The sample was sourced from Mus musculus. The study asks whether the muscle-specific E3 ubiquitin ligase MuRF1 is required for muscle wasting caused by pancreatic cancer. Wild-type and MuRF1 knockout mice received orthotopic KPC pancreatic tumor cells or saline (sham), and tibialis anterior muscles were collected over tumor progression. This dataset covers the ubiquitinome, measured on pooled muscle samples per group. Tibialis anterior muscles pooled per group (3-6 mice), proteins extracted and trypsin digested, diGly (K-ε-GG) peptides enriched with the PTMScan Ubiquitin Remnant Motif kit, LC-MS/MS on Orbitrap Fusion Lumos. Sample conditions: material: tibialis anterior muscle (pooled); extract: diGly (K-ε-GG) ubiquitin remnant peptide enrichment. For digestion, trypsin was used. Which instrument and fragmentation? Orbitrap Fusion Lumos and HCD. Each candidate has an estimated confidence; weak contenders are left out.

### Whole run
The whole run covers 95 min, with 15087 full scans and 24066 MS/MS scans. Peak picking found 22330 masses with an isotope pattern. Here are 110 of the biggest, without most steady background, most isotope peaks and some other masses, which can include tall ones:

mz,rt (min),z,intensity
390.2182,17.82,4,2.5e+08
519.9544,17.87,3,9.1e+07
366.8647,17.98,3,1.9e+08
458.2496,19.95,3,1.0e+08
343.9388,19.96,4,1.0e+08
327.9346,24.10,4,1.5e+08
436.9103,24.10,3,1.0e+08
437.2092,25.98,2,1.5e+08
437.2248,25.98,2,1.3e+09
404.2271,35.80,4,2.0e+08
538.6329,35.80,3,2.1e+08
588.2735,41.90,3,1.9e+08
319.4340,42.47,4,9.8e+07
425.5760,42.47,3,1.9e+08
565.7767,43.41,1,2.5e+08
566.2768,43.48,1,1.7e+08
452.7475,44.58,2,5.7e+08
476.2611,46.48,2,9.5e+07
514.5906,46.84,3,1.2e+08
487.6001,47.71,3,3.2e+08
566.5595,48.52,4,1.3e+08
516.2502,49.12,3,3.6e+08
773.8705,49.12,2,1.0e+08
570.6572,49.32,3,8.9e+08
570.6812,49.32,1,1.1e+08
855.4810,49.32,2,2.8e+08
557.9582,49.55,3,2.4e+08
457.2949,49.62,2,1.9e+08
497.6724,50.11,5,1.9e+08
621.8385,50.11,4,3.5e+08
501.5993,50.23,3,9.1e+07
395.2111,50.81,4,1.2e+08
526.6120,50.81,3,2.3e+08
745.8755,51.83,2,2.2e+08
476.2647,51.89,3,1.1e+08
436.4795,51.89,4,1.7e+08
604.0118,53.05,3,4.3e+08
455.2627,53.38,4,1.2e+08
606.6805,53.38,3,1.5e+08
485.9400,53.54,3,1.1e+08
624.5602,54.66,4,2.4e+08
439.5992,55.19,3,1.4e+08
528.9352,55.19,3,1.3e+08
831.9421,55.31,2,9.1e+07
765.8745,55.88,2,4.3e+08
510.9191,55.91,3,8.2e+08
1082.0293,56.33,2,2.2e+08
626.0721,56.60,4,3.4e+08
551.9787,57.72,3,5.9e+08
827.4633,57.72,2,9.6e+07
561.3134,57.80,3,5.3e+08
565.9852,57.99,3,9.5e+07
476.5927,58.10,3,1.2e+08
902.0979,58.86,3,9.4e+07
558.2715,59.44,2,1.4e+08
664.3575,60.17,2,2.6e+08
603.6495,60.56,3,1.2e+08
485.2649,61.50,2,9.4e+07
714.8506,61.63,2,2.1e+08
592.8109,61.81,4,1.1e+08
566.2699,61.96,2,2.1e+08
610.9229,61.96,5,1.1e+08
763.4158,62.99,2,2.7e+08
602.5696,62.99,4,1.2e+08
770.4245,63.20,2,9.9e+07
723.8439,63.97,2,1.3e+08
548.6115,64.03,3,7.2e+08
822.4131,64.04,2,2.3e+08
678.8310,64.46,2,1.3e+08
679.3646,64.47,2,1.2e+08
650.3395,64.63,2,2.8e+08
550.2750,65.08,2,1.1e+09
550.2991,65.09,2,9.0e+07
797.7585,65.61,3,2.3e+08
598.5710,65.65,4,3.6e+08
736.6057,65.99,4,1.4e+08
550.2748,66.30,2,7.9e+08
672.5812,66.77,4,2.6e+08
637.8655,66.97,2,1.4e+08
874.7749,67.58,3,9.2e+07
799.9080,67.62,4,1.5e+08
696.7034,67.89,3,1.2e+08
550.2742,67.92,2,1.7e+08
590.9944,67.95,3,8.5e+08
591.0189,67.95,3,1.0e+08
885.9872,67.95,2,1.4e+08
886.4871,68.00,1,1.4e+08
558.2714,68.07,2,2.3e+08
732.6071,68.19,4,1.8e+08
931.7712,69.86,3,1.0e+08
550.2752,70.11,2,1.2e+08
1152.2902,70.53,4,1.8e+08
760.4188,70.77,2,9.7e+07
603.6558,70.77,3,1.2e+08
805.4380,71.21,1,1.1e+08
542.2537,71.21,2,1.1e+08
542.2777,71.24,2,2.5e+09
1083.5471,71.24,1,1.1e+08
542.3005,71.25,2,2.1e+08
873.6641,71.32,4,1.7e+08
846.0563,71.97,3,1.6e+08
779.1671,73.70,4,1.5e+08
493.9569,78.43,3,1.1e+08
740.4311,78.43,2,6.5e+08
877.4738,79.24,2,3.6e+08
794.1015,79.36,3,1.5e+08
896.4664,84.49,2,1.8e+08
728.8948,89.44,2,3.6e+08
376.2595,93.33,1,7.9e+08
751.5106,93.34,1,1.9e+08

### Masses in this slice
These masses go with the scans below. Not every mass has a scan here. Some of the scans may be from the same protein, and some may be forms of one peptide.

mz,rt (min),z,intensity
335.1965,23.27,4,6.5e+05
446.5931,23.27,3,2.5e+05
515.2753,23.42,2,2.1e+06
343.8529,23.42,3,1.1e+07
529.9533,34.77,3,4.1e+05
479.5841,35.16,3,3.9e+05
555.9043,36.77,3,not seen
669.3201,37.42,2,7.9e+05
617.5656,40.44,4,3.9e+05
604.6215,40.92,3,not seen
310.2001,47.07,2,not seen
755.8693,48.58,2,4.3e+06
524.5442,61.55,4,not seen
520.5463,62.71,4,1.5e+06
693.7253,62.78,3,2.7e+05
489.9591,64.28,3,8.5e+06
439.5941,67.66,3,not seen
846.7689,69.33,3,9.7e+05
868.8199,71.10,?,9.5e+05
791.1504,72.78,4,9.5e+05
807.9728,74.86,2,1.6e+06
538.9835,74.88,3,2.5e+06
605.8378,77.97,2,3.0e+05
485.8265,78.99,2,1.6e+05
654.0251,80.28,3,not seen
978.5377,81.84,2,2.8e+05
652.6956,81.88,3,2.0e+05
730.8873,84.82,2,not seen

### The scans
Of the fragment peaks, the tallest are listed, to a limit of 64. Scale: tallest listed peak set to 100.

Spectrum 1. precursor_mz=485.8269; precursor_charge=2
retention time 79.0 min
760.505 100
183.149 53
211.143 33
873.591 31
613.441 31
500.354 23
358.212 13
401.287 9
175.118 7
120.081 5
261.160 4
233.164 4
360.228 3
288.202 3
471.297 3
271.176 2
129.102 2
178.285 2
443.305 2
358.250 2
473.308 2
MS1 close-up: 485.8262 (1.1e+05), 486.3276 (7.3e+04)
Peak assignments: 120.081 immonium F, 175.118 y1+, 183.149 a2+, 211.143 b2+, 233.164 int LF-CO, 261.160 int LF, 271.176 y2-NH3+, 288.202 y2+, 358.212 b3+, 360.228 int FLV, 401.287 y3+, 471.297 b4+, 473.308 int LFLV, 500.354 y4+, 613.441 y5+, 760.505 y6+, 873.591 y7+
Peptide call: PLFLVLIR 99%
From: Phosphorylase b kinase regulatory subunit beta (Phkb, Q7TSH2)

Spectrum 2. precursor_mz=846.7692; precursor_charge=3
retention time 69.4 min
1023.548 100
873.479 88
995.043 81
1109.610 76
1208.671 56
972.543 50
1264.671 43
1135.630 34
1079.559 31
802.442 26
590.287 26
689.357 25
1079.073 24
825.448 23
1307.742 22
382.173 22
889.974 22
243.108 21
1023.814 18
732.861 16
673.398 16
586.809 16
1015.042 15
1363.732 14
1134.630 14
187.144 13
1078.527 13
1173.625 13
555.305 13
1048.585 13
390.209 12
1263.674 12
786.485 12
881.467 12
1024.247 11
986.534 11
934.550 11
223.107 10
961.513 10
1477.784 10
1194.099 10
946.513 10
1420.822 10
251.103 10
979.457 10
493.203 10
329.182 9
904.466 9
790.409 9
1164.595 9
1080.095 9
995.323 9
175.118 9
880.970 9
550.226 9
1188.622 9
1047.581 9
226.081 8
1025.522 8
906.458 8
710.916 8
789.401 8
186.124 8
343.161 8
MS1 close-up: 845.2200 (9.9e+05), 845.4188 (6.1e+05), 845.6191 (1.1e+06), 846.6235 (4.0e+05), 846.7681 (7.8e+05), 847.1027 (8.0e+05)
Peak assignments: 175.118 y1+, 223.107 a2+, 243.108 int NQ, 251.103 b2+, 343.161 int NDL, 390.209 y3+, 493.203 b4+, 550.226 b5+, 555.305 y10++, 590.287 y5+, 689.357 y6+, 710.916 y13++, 802.442 y7+, 825.448 y15++, 873.479 y8+, 880.970 y16-H2O++, 881.467 y16-NH3++, 889.974 y16++, 946.513 y17++, 972.543 y9+, 986.534 y18-NH3++, 995.043 y18++, 1015.042 y19-NH3++, 1023.548 y19++, 1079.073 y20-NH3++, 1109.610 y10+, 1208.671 y11+, 1307.742 y12+, 1420.822 y13+
Peptide call: YSNQGPLENDLVVHVALVAESQR 99%
From: Phosphorylase b kinase regulatory subunit beta (Phkb, Q7TSH2)

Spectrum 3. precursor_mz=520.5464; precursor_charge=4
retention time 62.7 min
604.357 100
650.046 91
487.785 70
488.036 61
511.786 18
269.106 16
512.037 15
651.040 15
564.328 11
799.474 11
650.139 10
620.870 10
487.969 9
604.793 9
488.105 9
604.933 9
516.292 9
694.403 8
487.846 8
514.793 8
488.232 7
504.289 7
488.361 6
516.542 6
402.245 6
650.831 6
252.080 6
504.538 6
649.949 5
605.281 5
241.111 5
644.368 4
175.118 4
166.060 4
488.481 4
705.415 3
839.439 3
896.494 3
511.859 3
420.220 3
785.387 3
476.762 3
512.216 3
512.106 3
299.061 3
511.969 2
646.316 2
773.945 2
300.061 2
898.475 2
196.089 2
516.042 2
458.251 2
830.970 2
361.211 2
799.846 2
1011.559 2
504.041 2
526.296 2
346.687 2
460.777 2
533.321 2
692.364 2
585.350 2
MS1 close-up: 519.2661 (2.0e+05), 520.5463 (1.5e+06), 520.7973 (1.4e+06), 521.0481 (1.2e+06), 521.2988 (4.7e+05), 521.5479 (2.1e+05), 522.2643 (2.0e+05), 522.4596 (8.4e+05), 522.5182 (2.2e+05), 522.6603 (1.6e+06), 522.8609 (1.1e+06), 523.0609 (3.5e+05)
Peak assignments: 175.118 y1+, 241.111 a2+, 269.106 b2+, 346.687 b6++, 402.245 y3+, 420.220 b7++, 458.251 y7++, 476.762 b8++, 487.785 y16++++, 488.036 y16++++ iso1, 514.793 y8++, 516.042 parent-H2O++++, 516.292 parent-NH3++++, 516.542 parent-NH3++++ iso1, 526.296 b9++, 533.321 y13+++, 564.328 y9++, 585.350 y14+++, 604.357 y15+++, 620.870 y10++, 646.316 y5+, 650.046 y16+++, 692.364 b6+, 694.403 y11++, 785.387 y6-NH3+, 799.474 y13++, 839.439 b7+, 896.494 b15++, 898.475 y7-NH3+, 1011.559 y8-NH3+
Peptide call: MHGRPLFLVLIREDNIR 99%
From: Phosphorylase b kinase regulatory subunit beta (Phkb, Q7TSH2)

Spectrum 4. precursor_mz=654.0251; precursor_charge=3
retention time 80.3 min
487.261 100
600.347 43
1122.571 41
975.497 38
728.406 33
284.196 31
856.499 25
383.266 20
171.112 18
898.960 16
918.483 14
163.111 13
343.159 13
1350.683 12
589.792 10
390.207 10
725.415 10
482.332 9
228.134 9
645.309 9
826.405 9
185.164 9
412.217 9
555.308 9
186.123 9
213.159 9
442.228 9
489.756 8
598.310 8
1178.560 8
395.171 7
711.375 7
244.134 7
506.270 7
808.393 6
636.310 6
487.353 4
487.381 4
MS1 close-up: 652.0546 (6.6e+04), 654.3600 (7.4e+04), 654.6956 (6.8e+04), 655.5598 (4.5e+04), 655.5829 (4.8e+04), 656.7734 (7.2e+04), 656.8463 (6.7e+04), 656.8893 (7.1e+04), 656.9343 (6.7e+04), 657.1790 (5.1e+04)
Peak assignments: 171.112 b2+, 185.164 int VI-CO, 213.159 int VI, 228.134 int VQ, 244.134 y4++, 284.196 b3+, 343.159 int VQD, 383.266 b4+, 390.207 y3+, 395.171 int FGW(kyn), 442.228 int VVQD, 482.332 b5+, 487.261 y4+, 600.347 y5+, 711.375 y6-NH3+, 725.415 b7+, 728.406 y6+, 918.483 y7+, 975.497 y8+, 1122.571 y9+, 1350.683 y11+
Peptide call: AVIVVQDIFGW(kyn)QLPNTR 90%
From: Carboxymethylenebutenolidase homolog (Cmbl, Q8R1G2)

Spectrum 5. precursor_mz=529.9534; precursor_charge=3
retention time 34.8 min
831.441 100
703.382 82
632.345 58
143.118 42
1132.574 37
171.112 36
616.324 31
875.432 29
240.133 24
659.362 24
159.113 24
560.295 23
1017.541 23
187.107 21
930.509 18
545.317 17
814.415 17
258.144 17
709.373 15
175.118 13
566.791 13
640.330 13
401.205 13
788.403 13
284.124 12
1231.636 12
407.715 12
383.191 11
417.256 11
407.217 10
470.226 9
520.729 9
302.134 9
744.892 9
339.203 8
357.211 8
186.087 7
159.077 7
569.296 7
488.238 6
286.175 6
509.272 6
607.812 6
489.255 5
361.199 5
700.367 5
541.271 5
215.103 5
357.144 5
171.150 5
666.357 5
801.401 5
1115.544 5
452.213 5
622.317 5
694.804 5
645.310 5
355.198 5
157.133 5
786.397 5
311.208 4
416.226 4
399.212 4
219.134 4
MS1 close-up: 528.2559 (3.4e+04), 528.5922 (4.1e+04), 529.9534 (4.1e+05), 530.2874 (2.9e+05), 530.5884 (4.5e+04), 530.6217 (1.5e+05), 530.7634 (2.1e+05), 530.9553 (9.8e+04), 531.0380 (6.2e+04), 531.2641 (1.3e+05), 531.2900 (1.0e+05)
Peak assignments: 143.118 a2+, 159.077 int AS, 159.113 int SV-CO, 171.112 b2+, 175.118 y1+, 187.107 int SV, 215.103 int VD, 240.133 b3-H2O+, 258.144 b3+, 284.124 int VDS-H2O, 286.175 int SVV, 302.134 int VDS, 339.203 b4-H2O+, 357.211 b4+, 401.205 int SVVD, 407.217 y6-H2O++, 407.715 y6-NH3++, 416.226 y6++, 417.256 y2+, 509.272 y8++, 545.317 y3+, 566.791 y9++, 607.812 y10-NH3++, 616.324 y10++, 632.345 y4+, 640.330 b7-H2O+, 700.367 y12-H2O++, 703.382 y5+, 709.373 y12++, 744.892 y13++, 814.415 y6-NH3+, 831.441 y6+, 930.509 y7+, 1017.541 y8+, 1115.544 y9-NH3+, 1132.574 y9+, 1231.636 y10+
Peptide call: VASVVDSVQASQK(gg)R 99%
From: Caveolae-associated protein 4 (Cavin4, A2AMM0)
Probably co-isolated: ANSEVAQWR (2+, m/z 530.76): 186.087 b2+, 361.199 y2+, 489.255 y3+, 560.295 y4+, 659.362 y5+, 788.403 y6+, 875.432 y7+

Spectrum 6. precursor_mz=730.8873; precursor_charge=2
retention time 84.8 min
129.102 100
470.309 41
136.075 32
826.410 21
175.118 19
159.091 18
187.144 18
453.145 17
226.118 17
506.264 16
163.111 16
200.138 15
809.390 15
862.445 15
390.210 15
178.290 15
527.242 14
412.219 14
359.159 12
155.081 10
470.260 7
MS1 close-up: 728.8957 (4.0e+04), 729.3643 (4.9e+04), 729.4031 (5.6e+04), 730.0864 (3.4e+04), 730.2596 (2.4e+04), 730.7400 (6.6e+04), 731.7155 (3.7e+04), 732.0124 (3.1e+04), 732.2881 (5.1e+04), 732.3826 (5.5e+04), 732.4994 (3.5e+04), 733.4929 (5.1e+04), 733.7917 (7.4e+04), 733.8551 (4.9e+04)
Peak assignments: none
Peptide call: no reliable match

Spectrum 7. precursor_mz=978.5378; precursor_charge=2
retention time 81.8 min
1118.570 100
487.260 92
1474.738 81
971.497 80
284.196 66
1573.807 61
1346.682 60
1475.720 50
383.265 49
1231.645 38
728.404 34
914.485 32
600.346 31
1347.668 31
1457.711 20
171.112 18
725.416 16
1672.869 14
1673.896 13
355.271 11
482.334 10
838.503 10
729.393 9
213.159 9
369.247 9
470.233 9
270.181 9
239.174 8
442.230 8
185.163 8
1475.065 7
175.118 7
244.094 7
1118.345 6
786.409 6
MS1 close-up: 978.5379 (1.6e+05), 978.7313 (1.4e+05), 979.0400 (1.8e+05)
Against scan 4, the neutral mass is about 3.99 Da lighter. Recurring here: that scan's b2+, b3+, b4+, b5+, b7+, y4+, y5+ and y6+. Shifted by that mass: that scan's y7+ to 914.485, y8+ to 971.497, y9+ to 1118.570, y11+ to 1346.682.
Peak assignments: 171.112 b2+, 175.118 y1+, 185.163 int VI-CO, 213.159 int VI, 244.094 int QD, 284.196 b3+, 355.271 a4+, 383.265 b4+, 442.230 int VVQD, 470.233 y4-NH3+, 482.334 b5+, 487.260 y4+, 600.346 y5+, 725.416 b7+, 728.404 y6+, 838.503 b8+, 914.485 y7+, 971.497 y8+, 1118.570 y9+, 1231.645 y10+, 1346.682 y11+, 1457.711 y12-NH3+, 1474.738 y12+, 1573.807 y13+, 1672.869 y14+
Peptide call: AVIVVQDIFGWQLPNTR 99%
From: Carboxymethylenebutenolidase homolog (Cmbl, Q8R1G2)

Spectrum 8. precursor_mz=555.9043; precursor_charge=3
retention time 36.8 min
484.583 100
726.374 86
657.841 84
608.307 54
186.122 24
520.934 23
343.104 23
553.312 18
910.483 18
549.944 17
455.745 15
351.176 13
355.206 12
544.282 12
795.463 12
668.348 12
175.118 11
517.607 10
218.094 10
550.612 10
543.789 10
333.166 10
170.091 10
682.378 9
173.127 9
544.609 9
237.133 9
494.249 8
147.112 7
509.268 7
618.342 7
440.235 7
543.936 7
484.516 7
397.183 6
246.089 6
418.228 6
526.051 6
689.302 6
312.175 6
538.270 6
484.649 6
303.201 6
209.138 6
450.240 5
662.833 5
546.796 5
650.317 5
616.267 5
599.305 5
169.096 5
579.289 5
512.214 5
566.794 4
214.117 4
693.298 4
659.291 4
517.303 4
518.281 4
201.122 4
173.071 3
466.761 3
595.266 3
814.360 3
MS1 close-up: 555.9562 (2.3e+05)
Peak assignments: none
Peptide call: unknown

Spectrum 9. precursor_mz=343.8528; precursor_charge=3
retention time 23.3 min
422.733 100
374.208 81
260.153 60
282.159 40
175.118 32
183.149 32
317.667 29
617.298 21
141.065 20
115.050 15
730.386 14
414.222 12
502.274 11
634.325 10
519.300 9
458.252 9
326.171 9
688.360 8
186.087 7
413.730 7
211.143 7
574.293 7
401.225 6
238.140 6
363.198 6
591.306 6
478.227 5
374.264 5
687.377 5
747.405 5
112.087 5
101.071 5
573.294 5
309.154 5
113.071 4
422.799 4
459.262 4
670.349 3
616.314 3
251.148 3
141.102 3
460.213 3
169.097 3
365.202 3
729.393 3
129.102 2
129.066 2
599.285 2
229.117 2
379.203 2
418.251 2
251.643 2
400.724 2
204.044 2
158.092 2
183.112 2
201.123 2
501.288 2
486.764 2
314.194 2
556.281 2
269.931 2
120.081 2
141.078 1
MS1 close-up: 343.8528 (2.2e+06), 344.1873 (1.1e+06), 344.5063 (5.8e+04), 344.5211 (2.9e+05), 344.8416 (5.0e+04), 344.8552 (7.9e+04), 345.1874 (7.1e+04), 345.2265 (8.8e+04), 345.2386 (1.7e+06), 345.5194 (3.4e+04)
Peak assignments: 112.087 immonium R-NH3, 115.050 b2+, 158.092 a3+, 175.118 y1+, 186.087 b3+, 282.159 y7+++, 413.730 y7-H2O++, 414.222 y7-NH3++, 422.733 y7++, 458.252 y8++, 486.764 y9++, 556.281 b6+, 670.349 y6-H2O+, 688.360 y6+
Peptide call: GGARVDALDR 99%
From: Ankyrin repeat domain-containing protein 54 (Ankrd54, Q91WK7)

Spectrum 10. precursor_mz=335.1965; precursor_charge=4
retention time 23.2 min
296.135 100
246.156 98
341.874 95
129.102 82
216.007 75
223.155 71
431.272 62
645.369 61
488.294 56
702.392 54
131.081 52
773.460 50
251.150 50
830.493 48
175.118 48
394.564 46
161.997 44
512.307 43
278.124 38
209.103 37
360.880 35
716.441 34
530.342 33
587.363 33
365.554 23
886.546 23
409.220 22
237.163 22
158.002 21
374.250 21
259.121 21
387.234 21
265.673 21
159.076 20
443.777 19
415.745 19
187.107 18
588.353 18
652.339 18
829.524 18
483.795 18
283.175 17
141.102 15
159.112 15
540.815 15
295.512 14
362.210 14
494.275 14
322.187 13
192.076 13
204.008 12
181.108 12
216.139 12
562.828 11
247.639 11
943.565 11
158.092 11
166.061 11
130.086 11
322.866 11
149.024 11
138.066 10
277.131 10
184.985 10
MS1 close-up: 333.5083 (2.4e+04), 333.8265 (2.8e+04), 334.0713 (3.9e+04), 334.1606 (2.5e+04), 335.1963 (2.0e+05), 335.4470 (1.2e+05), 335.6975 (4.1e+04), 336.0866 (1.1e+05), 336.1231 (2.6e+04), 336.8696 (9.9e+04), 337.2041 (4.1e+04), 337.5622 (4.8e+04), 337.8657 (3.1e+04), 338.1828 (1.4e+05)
Peak assignments: 158.092 y1-NH3+, 159.112 a2+, 175.118 y1+, 187.107 b2+, 246.156 y2+, 278.124 int SAH-H2O, 296.135 int SAH, 322.187 int AHI, 360.880 y8+++, 409.220 int SAHI, 415.745 y6++, 488.294 y3+, 494.275 int HIKD, 540.815 y8++, 587.363 y4+, 702.392 y5+, 830.493 y6+, 943.565 y7+
Peptide call: VSAHIKDVK(gg)AR 95%
From: Caveolae-associated protein 4 (Cavin4, A2AMM0)

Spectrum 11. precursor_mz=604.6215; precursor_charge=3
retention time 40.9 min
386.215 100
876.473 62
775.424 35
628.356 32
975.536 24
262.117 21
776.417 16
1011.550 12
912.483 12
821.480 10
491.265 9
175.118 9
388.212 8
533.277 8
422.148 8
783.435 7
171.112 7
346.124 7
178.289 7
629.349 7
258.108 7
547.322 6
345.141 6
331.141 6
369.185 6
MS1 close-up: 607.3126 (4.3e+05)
Peak assignments: 175.118 y1+, 258.108 int EQ, 262.117 b2+, 345.141 int SEQ, 369.185 y4-NH3+, 386.215 y4+, 388.212 y6++, 422.148 b3+, 628.356 y5+, 775.424 y6+, 876.473 y7+, 975.536 y8+
Peptide call: FNC(cam)ASEQVTFK(gg)PGGR 99%
From: WNK lysine deficient protein kinase 1 (Wnk1, F7B663)

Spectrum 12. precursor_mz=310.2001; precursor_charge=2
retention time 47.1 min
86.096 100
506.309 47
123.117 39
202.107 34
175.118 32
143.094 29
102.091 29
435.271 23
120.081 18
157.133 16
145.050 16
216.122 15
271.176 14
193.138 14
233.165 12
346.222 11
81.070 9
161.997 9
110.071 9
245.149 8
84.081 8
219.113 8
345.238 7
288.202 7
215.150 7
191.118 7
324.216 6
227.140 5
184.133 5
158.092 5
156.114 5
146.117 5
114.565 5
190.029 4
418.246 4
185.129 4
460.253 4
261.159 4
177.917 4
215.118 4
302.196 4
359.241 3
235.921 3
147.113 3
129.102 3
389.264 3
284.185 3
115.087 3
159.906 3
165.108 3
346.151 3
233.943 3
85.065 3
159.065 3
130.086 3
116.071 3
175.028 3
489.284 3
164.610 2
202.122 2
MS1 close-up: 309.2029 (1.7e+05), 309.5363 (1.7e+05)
Peak assignments: none
Peptide call: unassigned

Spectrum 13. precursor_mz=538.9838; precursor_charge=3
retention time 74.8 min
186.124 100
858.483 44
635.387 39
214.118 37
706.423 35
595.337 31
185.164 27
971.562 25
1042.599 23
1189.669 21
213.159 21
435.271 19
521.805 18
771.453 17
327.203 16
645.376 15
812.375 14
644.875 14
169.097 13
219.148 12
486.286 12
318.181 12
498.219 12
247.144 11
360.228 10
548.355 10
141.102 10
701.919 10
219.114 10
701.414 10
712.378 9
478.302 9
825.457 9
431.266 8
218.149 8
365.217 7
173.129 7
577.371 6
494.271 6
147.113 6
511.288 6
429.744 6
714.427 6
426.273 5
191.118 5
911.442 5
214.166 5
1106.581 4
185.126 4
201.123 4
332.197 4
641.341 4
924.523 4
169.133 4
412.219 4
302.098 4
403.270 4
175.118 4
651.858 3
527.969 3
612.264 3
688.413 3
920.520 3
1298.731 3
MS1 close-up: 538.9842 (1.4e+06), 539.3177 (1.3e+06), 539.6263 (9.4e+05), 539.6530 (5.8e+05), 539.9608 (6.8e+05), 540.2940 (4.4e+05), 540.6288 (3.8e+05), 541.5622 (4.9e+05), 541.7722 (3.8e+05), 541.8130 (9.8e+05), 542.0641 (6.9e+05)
Peak assignments: 147.113 y1+, 185.126 int AL, 185.164 int VI-CO, 186.124 a2+, 191.118 int FA-CO, 201.123 y2-NH3+, 213.159 int VI, 214.118 b2+, 218.149 y2+, 219.114 int FA, 219.148 int VF-CO, 247.144 int VF, 318.181 int VFA, 327.203 b3+, 332.197 int FAL, 360.228 int IVF, 365.217 y3+, 426.273 b4+, 429.744 y8++, 431.266 int IVFA, 478.302 y4+, 486.286 y9++, 521.805 y10++, 577.371 y5+, 595.337 y11++, 644.875 y12++, 645.376 y12++ iso1, 701.414 y13++, 701.919 y13++ iso1, 714.427 y6+, 771.453 y7+, 858.483 y8+, 971.562 y9+, 1042.599 y10+, 1189.669 y11+
Peptide call: NVIVFALSGHVLFAK 99%
From: Protein-cysteine N-palmitoyltransferase HHAT-like protein (Hhatl, Q9D1G3)

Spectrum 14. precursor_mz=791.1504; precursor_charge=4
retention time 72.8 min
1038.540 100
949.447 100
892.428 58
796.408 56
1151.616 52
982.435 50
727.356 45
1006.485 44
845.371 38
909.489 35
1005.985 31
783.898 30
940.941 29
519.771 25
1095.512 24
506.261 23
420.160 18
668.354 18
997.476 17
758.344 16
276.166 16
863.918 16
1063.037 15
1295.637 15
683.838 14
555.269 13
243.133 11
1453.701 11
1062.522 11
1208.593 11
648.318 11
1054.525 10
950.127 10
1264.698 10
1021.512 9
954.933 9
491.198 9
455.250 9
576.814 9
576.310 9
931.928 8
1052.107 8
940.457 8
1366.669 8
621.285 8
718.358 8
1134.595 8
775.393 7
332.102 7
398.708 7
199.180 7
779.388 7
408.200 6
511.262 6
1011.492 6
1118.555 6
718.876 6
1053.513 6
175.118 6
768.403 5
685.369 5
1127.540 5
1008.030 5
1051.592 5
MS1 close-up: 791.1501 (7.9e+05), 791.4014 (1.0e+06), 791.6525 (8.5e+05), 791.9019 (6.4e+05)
Peak assignments: 175.118 y1+, 243.133 int LE, 276.166 y2+, 332.102 int NGC(cam), 398.708 b7++, 408.200 b4+, 455.250 b8++, 506.261 y4+, 511.262 b9-NH3++, 519.771 b9++, 555.269 b5+, 576.310 b10++, 576.814 b10++ iso1, 621.285 y5+, 648.318 y11++, 668.354 b6+, 683.838 y12++, 718.358 y13-H2O++, 727.356 y13++, 758.344 y6+, 775.393 y14-NH3++, 779.388 b7-NH3+, 783.898 y14++, 796.408 b7+, 845.371 y7+, 863.918 y15++, 892.428 y16++, 909.489 b8+, 940.941 y17-NH3++, 949.447 y17++, 982.435 y8+, 997.476 y18-NH3++, 1005.985 y18++, 1006.485 y18++ iso1, 1021.512 b9-NH3+, 1038.540 b9+, 1053.513 y19-H2O++, 1054.525 parent+++, 1062.522 y19++, 1095.512 y9+, 1118.555 y20-NH3++, 1134.595 b10-NH3+, 1151.616 b10+, 1208.593 y10+, 1264.698 b11+, 1295.637 y11+, 1366.669 y12+, 1453.701 y13+
Peptide call: NGVHFLQLELINGC(cam)LSASLLHSHDTETR 99%
From: Guanine nucleotide-exchange factor SEC12 (Preb, Q9WUQ2)

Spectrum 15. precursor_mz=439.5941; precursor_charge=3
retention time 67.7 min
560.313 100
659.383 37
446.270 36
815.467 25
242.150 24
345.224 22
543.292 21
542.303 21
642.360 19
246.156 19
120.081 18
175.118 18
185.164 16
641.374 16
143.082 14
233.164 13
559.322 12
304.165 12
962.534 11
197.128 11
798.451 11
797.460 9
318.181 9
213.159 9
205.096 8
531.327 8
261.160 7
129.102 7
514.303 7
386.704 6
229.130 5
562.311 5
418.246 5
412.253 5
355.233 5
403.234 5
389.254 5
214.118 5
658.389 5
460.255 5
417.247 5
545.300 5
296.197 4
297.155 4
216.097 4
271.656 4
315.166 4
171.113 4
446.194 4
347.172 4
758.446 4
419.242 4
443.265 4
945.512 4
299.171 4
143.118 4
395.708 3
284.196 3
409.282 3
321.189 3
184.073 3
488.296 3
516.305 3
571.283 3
Peak assignments: 120.081 immonium F, 143.082 b2+, 143.118 int AV-CO, 171.113 int AV, 175.118 y1+, 185.164 int VL-CO, 205.096 int FG, 213.159 int VL, 214.118 int VN, 216.097 int NT, 229.130 y2-NH3+, 233.164 int LF-CO, 242.150 b3+, 246.156 y2+, 261.160 int LF, 271.656 y5-H2O++, 284.196 int AVL, 297.155 int VNT-H2O, 304.165 int FGV, 315.166 int VNT, 318.181 int LFG, 321.189 y6-H2O++, 345.224 y3+, 355.233 b4+, 403.234 int FGVV, 417.247 int VLFG, 446.270 y4+, 531.327 a6+, 542.303 y5-H2O+, 543.292 y5-NH3+, 559.322 b6+, 560.313 y5+, 641.374 y6-H2O+, 642.360 y6-NH3+, 658.389 b7+, 659.383 y6+, 758.446 y7+, 797.460 y8-H2O+, 798.451 y8-NH3+, 815.467 y8+, 945.512 y9-NH3+, 962.534 y9+
Peptide call: AAVLFGVVNTVAR 99%
From: Protein-cysteine N-palmitoyltransferase HHAT-like protein (Hhatl, Q9D1G3)

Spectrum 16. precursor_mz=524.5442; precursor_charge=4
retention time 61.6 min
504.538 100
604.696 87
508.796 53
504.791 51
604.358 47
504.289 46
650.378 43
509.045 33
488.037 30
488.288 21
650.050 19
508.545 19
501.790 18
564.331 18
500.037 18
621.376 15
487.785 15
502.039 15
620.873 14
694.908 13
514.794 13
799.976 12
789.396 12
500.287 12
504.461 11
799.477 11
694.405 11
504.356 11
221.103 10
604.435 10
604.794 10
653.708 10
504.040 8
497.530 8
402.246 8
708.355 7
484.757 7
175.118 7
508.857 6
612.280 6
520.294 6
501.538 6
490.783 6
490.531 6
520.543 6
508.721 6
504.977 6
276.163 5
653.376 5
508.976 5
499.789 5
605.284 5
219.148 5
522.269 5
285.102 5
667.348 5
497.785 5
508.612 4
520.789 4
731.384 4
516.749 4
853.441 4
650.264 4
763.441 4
Against scan 3, the neutral mass is about 15.99 Da heavier. The peaks in common include scan 3's y8++, y9++, y10++, y11++, y13++, y15+++, y16+++ and y16++++. Shifted by that mass, divided by the ion's charge: scan 3's b2+ to 285.102, b6+ to 708.355, b8++ to 484.757.
Peak assignments: 175.118 y1+, 221.103 b2-CH4SO+, 285.102 b2+, 402.246 y3+, 484.757 b8++, 487.785 y16++++, 488.037 y16++++ iso1, 488.288 y16++++ iso2, 508.545 parent-CH4SO++++, 514.794 y8++, 520.294 parent-NH3++++, 520.543 parent-NH3++++ iso1, 520.789 parent-NH3++++ iso2, 564.331 y9++, 604.358 y15+++, 604.696 y15+++ iso1, 620.873 y10++, 621.376 y10++ iso1, 650.050 y16+++, 694.405 y11++, 694.908 y11++ iso1, 708.355 b6+, 799.477 y13++, 799.976 y13++ iso1
Peptide call: M(ox)HGRPLFLVLIREDNIR 99%
From: Phosphorylase b kinase regulatory subunit beta (Phkb, Q7TSH2)

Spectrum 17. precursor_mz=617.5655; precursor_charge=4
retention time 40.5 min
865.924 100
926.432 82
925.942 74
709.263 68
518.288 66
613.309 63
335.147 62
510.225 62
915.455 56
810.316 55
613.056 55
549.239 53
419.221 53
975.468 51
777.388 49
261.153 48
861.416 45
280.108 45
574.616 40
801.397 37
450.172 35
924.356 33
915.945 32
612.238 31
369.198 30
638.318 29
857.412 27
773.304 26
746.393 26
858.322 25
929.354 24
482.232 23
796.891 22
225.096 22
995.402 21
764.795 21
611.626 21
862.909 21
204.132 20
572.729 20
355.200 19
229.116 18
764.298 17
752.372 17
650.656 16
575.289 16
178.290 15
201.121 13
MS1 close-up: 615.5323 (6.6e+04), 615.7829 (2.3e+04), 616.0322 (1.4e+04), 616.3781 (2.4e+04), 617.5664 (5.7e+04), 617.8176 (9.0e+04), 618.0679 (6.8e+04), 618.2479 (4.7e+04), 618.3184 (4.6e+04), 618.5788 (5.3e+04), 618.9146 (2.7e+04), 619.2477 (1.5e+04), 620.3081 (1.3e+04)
Peak assignments: 201.121 int VT, 204.132 y2+, 225.096 b2+, 229.116 int VE, 369.198 b7++, 419.221 y4+, 482.232 a5+, 510.225 b5+, 518.288 y5+, 574.616 b16+++, 613.056 parent-H2O++++, 613.309 parent-NH3++++, 638.318 b6+, 650.656 b18+++, 746.393 y7+, 752.372 b14-H2O++, 777.388 y22+++, 796.891 b15++, 801.397 y15++, 857.412 y16-NH3++, 861.416 b16++, 865.924 y16++, 915.455 y17++, 925.942 b17++, 975.468 b18++
Peptide call: HSEGVKVEVVRDGEAEEVVTNGK 99%
From: Protein-arginine deiminase type-2 (Padi2, Q08642)
Probably co-isolated: C(cam)FDKFC(cam)ANTC(cam)VDC(cam)R (3+, m/z 618.25): 335.147 y2+, 450.172 y3+, 549.239 y4+, 709.263 y5+, 810.316 y6+, 858.322 b6+, 924.356 y7+, 929.354 b7+

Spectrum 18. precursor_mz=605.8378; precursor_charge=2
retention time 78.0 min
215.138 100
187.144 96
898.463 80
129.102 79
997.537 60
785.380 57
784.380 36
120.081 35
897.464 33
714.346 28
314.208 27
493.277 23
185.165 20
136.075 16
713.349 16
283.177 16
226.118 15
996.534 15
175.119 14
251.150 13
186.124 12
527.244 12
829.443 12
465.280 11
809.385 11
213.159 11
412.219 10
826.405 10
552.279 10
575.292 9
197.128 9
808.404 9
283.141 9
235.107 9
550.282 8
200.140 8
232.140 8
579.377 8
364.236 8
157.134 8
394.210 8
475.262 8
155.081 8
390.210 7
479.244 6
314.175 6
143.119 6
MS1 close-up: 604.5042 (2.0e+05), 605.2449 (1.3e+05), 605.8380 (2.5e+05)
Peak assignments: 136.075 immonium Y, 175.119 y1+, 187.144 a2+, 197.128 b2-H2O+, 215.138 b2+, 314.208 b3+, 550.282 y4+, 713.349 y5+, 784.380 y6+, 897.464 y7+, 996.534 y8+
Peptide call: TLVIAYLMMR 99%
From: Dual specificity protein phosphatase 3 (Dusp3, Q9D7X3)

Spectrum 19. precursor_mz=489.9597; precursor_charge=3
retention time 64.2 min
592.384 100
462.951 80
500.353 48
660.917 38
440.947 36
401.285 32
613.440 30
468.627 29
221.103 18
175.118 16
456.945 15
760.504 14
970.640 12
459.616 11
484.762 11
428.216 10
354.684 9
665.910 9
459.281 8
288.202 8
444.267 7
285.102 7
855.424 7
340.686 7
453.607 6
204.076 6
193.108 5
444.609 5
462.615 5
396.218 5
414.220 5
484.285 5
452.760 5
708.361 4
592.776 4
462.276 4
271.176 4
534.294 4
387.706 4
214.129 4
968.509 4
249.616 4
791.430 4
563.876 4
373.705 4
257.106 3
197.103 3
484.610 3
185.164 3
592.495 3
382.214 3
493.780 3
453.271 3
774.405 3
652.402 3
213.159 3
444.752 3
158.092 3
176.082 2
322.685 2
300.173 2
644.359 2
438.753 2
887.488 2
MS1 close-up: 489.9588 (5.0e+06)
Relative to scan 16, this peptide measures about 627.29 Da lighter. Shared peaks include scan 16's b2+, b6+, b8++ and y1+. Shifted by that mass, divided by the ion's charge: that scan's y16+++ to 440.947 (y11+++ here).
Peak assignments: 158.092 y1-NH3+, 175.118 y1+, 185.164 int LV-CO, 213.159 int LV, 214.129 int GR, 221.103 b2-CH4SO+, 249.616 b4++, 257.106 a2+, 271.176 y2-NH3+, 285.102 b2+, 288.202 y2+, 354.684 b6++, 401.285 y3+, 428.216 b7++, 440.947 y11+++, 468.627 parent-CH4SO+++, 484.285 parent-NH3+++, 484.762 b8++, 500.353 y4+, 534.294 b9++, 563.876 y9++, 592.384 y10++, 613.440 y5+, 644.359 b6-CH4SO+, 652.402 y11-NH3++, 660.917 y11++, 708.361 b6+, 760.504 y6+, 791.430 b7-CH4SO+, 855.424 b7+, 968.509 b8+, 970.640 y8+
Peptide call: M(ox)HGRPLFLVLIR 99%
From: Phosphorylase b kinase regulatory subunit beta (Phkb, Q7TSH2)

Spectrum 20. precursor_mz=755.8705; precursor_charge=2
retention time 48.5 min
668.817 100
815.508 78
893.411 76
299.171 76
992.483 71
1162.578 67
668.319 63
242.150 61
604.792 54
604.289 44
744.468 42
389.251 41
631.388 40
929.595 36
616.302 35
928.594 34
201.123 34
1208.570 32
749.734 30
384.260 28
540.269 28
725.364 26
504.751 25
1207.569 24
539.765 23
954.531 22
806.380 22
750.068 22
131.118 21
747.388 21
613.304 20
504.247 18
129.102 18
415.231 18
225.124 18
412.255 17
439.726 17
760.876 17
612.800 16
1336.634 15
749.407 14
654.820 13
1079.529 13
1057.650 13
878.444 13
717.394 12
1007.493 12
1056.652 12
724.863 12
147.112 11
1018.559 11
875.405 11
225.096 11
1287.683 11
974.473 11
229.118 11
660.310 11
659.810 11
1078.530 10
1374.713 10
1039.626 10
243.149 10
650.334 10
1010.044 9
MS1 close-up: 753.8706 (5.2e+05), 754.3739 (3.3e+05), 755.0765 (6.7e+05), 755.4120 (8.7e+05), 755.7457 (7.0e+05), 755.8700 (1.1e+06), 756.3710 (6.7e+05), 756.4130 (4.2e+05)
Peak assignments: 654.820 y12-NH3++, 875.405 b8-H2O+, 893.411 b8+, 1162.578 y11+, 1207.569 b12+, 1208.570 b12+ iso1
Peptide call: GQYIC(cam)VATSVAGER 60%
From: Hemicentin-1 (Hmcn1, D3YXG0), if the peptide is right

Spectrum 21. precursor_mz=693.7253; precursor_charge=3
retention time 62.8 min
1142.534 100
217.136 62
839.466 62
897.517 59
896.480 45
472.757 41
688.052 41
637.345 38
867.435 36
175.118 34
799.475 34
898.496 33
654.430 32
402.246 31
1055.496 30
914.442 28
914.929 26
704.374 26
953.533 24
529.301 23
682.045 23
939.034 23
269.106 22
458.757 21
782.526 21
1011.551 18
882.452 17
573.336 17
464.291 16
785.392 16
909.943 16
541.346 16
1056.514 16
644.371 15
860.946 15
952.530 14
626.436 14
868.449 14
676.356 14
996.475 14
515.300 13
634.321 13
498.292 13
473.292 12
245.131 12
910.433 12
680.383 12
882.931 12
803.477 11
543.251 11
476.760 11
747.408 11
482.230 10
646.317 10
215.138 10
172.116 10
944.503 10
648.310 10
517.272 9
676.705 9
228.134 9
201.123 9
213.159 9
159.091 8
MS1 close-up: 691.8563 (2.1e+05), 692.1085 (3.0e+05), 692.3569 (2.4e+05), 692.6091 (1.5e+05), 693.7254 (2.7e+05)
The same neutral mass as scan 3, at another charge and at about the same time. Shared peaks include that scan's b2+, b8++, b15++, y1+, y3+, y5+ and y13++.
Peak assignments: 175.118 y1+, 269.106 b2+, 402.246 y3+, 476.760 b8++, 482.230 b4+, 517.272 y4+, 646.317 y5+, 688.052 parent-NH3+++, 785.392 y6-NH3+, 799.475 y13++, 839.466 b14++, 896.480 b15++, 897.517 y15-NH3++, 1011.551 y8-NH3+
Peptide call: MHGRPLFLVLIREDNIR 99%
From: Phosphorylase b kinase regulatory subunit beta (Phkb, Q7TSH2)

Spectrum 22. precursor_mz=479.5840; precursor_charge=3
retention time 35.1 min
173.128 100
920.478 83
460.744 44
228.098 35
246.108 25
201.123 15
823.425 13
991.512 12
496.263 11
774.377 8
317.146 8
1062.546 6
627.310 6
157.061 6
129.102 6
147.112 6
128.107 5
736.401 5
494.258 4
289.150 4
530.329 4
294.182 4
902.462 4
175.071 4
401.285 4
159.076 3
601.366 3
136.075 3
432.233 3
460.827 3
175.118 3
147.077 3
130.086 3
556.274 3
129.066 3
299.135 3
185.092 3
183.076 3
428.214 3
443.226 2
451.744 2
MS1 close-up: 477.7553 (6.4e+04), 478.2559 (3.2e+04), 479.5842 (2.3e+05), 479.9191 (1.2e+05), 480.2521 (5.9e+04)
Peak assignments: 129.102 y1-H2O+, 130.086 y1-NH3+, 147.077 int SS-CO, 147.112 y1+, 157.061 int SS-H2O, 159.076 int SA, 173.128 a2+, 175.071 int SS, 185.092 int PS, 201.123 b2+, 228.098 int SSA-H2O, 246.108 int SSA, 294.182 y2+, 317.146 int SSAA, 428.214 b5-H2O+, 443.226 int K(gg)EA, 451.744 y7-H2O++, 460.744 y7++, 494.258 y4+, 496.263 y8++, 556.274 int PSK(gg)E, 627.310 int PSK(gg)EA, 736.401 y5+, 774.377 int PSK(gg)EAF, 823.425 y6+, 902.462 y7-H2O+, 920.478 y7+, 991.512 y8+, 1062.546 y9+
Peptide call: SISSAAPSK(gg)EAFK 99%
From: Caveolae-associated protein 4 (Cavin4, A2AMM0)

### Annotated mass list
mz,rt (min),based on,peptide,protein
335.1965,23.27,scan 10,VSAHIKDVK(gg)AR,Cavin4
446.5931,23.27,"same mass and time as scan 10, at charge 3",VSAHIKDVK(gg)AR,Cavin4
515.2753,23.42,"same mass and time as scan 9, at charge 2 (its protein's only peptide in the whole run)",GGARVDALDR,Ankrd54 (rests on one peptide)
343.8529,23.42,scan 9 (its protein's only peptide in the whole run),GGARVDALDR,Ankrd54 (rests on one peptide)
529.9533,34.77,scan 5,VASVVDSVQASQK(gg)R,Cavin4
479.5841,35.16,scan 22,SISSAAPSK(gg)EAFK,Cavin4
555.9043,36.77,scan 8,not assigned,-
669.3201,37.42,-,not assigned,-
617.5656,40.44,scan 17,HSEGVKVEVVRDGEAEEVVTNGK,Padi2
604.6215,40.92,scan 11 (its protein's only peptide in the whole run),FNC(cam)ASEQVTFK(gg)PGGR,Wnk1 (rests on one peptide)
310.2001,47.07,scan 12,not assigned,-
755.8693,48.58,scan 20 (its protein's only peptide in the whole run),GQYIC(cam)VATSVAGER (uncertain),"Hmcn1, if the peptide is right (rests on one peptide)"
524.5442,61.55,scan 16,M(ox)HGRPLFLVLIREDNIR,Phkb
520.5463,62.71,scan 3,MHGRPLFLVLIREDNIR,Phkb
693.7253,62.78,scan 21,MHGRPLFLVLIREDNIR,Phkb
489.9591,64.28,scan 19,M(ox)HGRPLFLVLIR,Phkb
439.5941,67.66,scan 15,AAVLFGVVNTVAR,Hhatl
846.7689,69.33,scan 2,YSNQGPLENDLVVHVALVAESQR,Phkb
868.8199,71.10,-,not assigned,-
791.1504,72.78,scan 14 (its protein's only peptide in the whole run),NGVHFLQLELINGC(cam)LSASLLHSHDTETR,Preb (rests on one peptide)
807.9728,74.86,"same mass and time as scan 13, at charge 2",NVIVFALSGHVLFAK,Hhatl
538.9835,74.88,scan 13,NVIVFALSGHVLFAK,Hhatl
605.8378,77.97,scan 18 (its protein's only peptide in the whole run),TLVIAYLMMR,Dusp3 (rests on one peptide)
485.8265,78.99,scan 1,PLFLVLIR,Phkb
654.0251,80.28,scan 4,AVIVVQDIFGW(kyn)QLPNTR,Cmbl
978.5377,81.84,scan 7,AVIVVQDIFGWQLPNTR,Cmbl
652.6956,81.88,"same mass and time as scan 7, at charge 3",AVIVVQDIFGWQLPNTR,Cmbl
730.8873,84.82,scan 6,not assigned,-

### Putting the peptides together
- Scans 1, 2, 3, 16, 19 and 21: 4 peptides of Phosphorylase b kinase regulatory subunit beta (Phkb, Q7TSH2). These scans cover residues 475-497 and 603-619 of its 1085 residues.
- Scans 5, 10 and 22: 3 peptides of Caveolae-associated protein 4 (Cavin4, A2AMM0). These scans cover residues 40-53, 96-106 and 257-269 of its 362 residues.
- Scans 13 and 15: 2 peptides of Protein-cysteine N-palmitoyltransferase HHAT-like protein (Hhatl, Q9D1G3). These scans cover residues 74-88 and 302-314 of its 503 residues.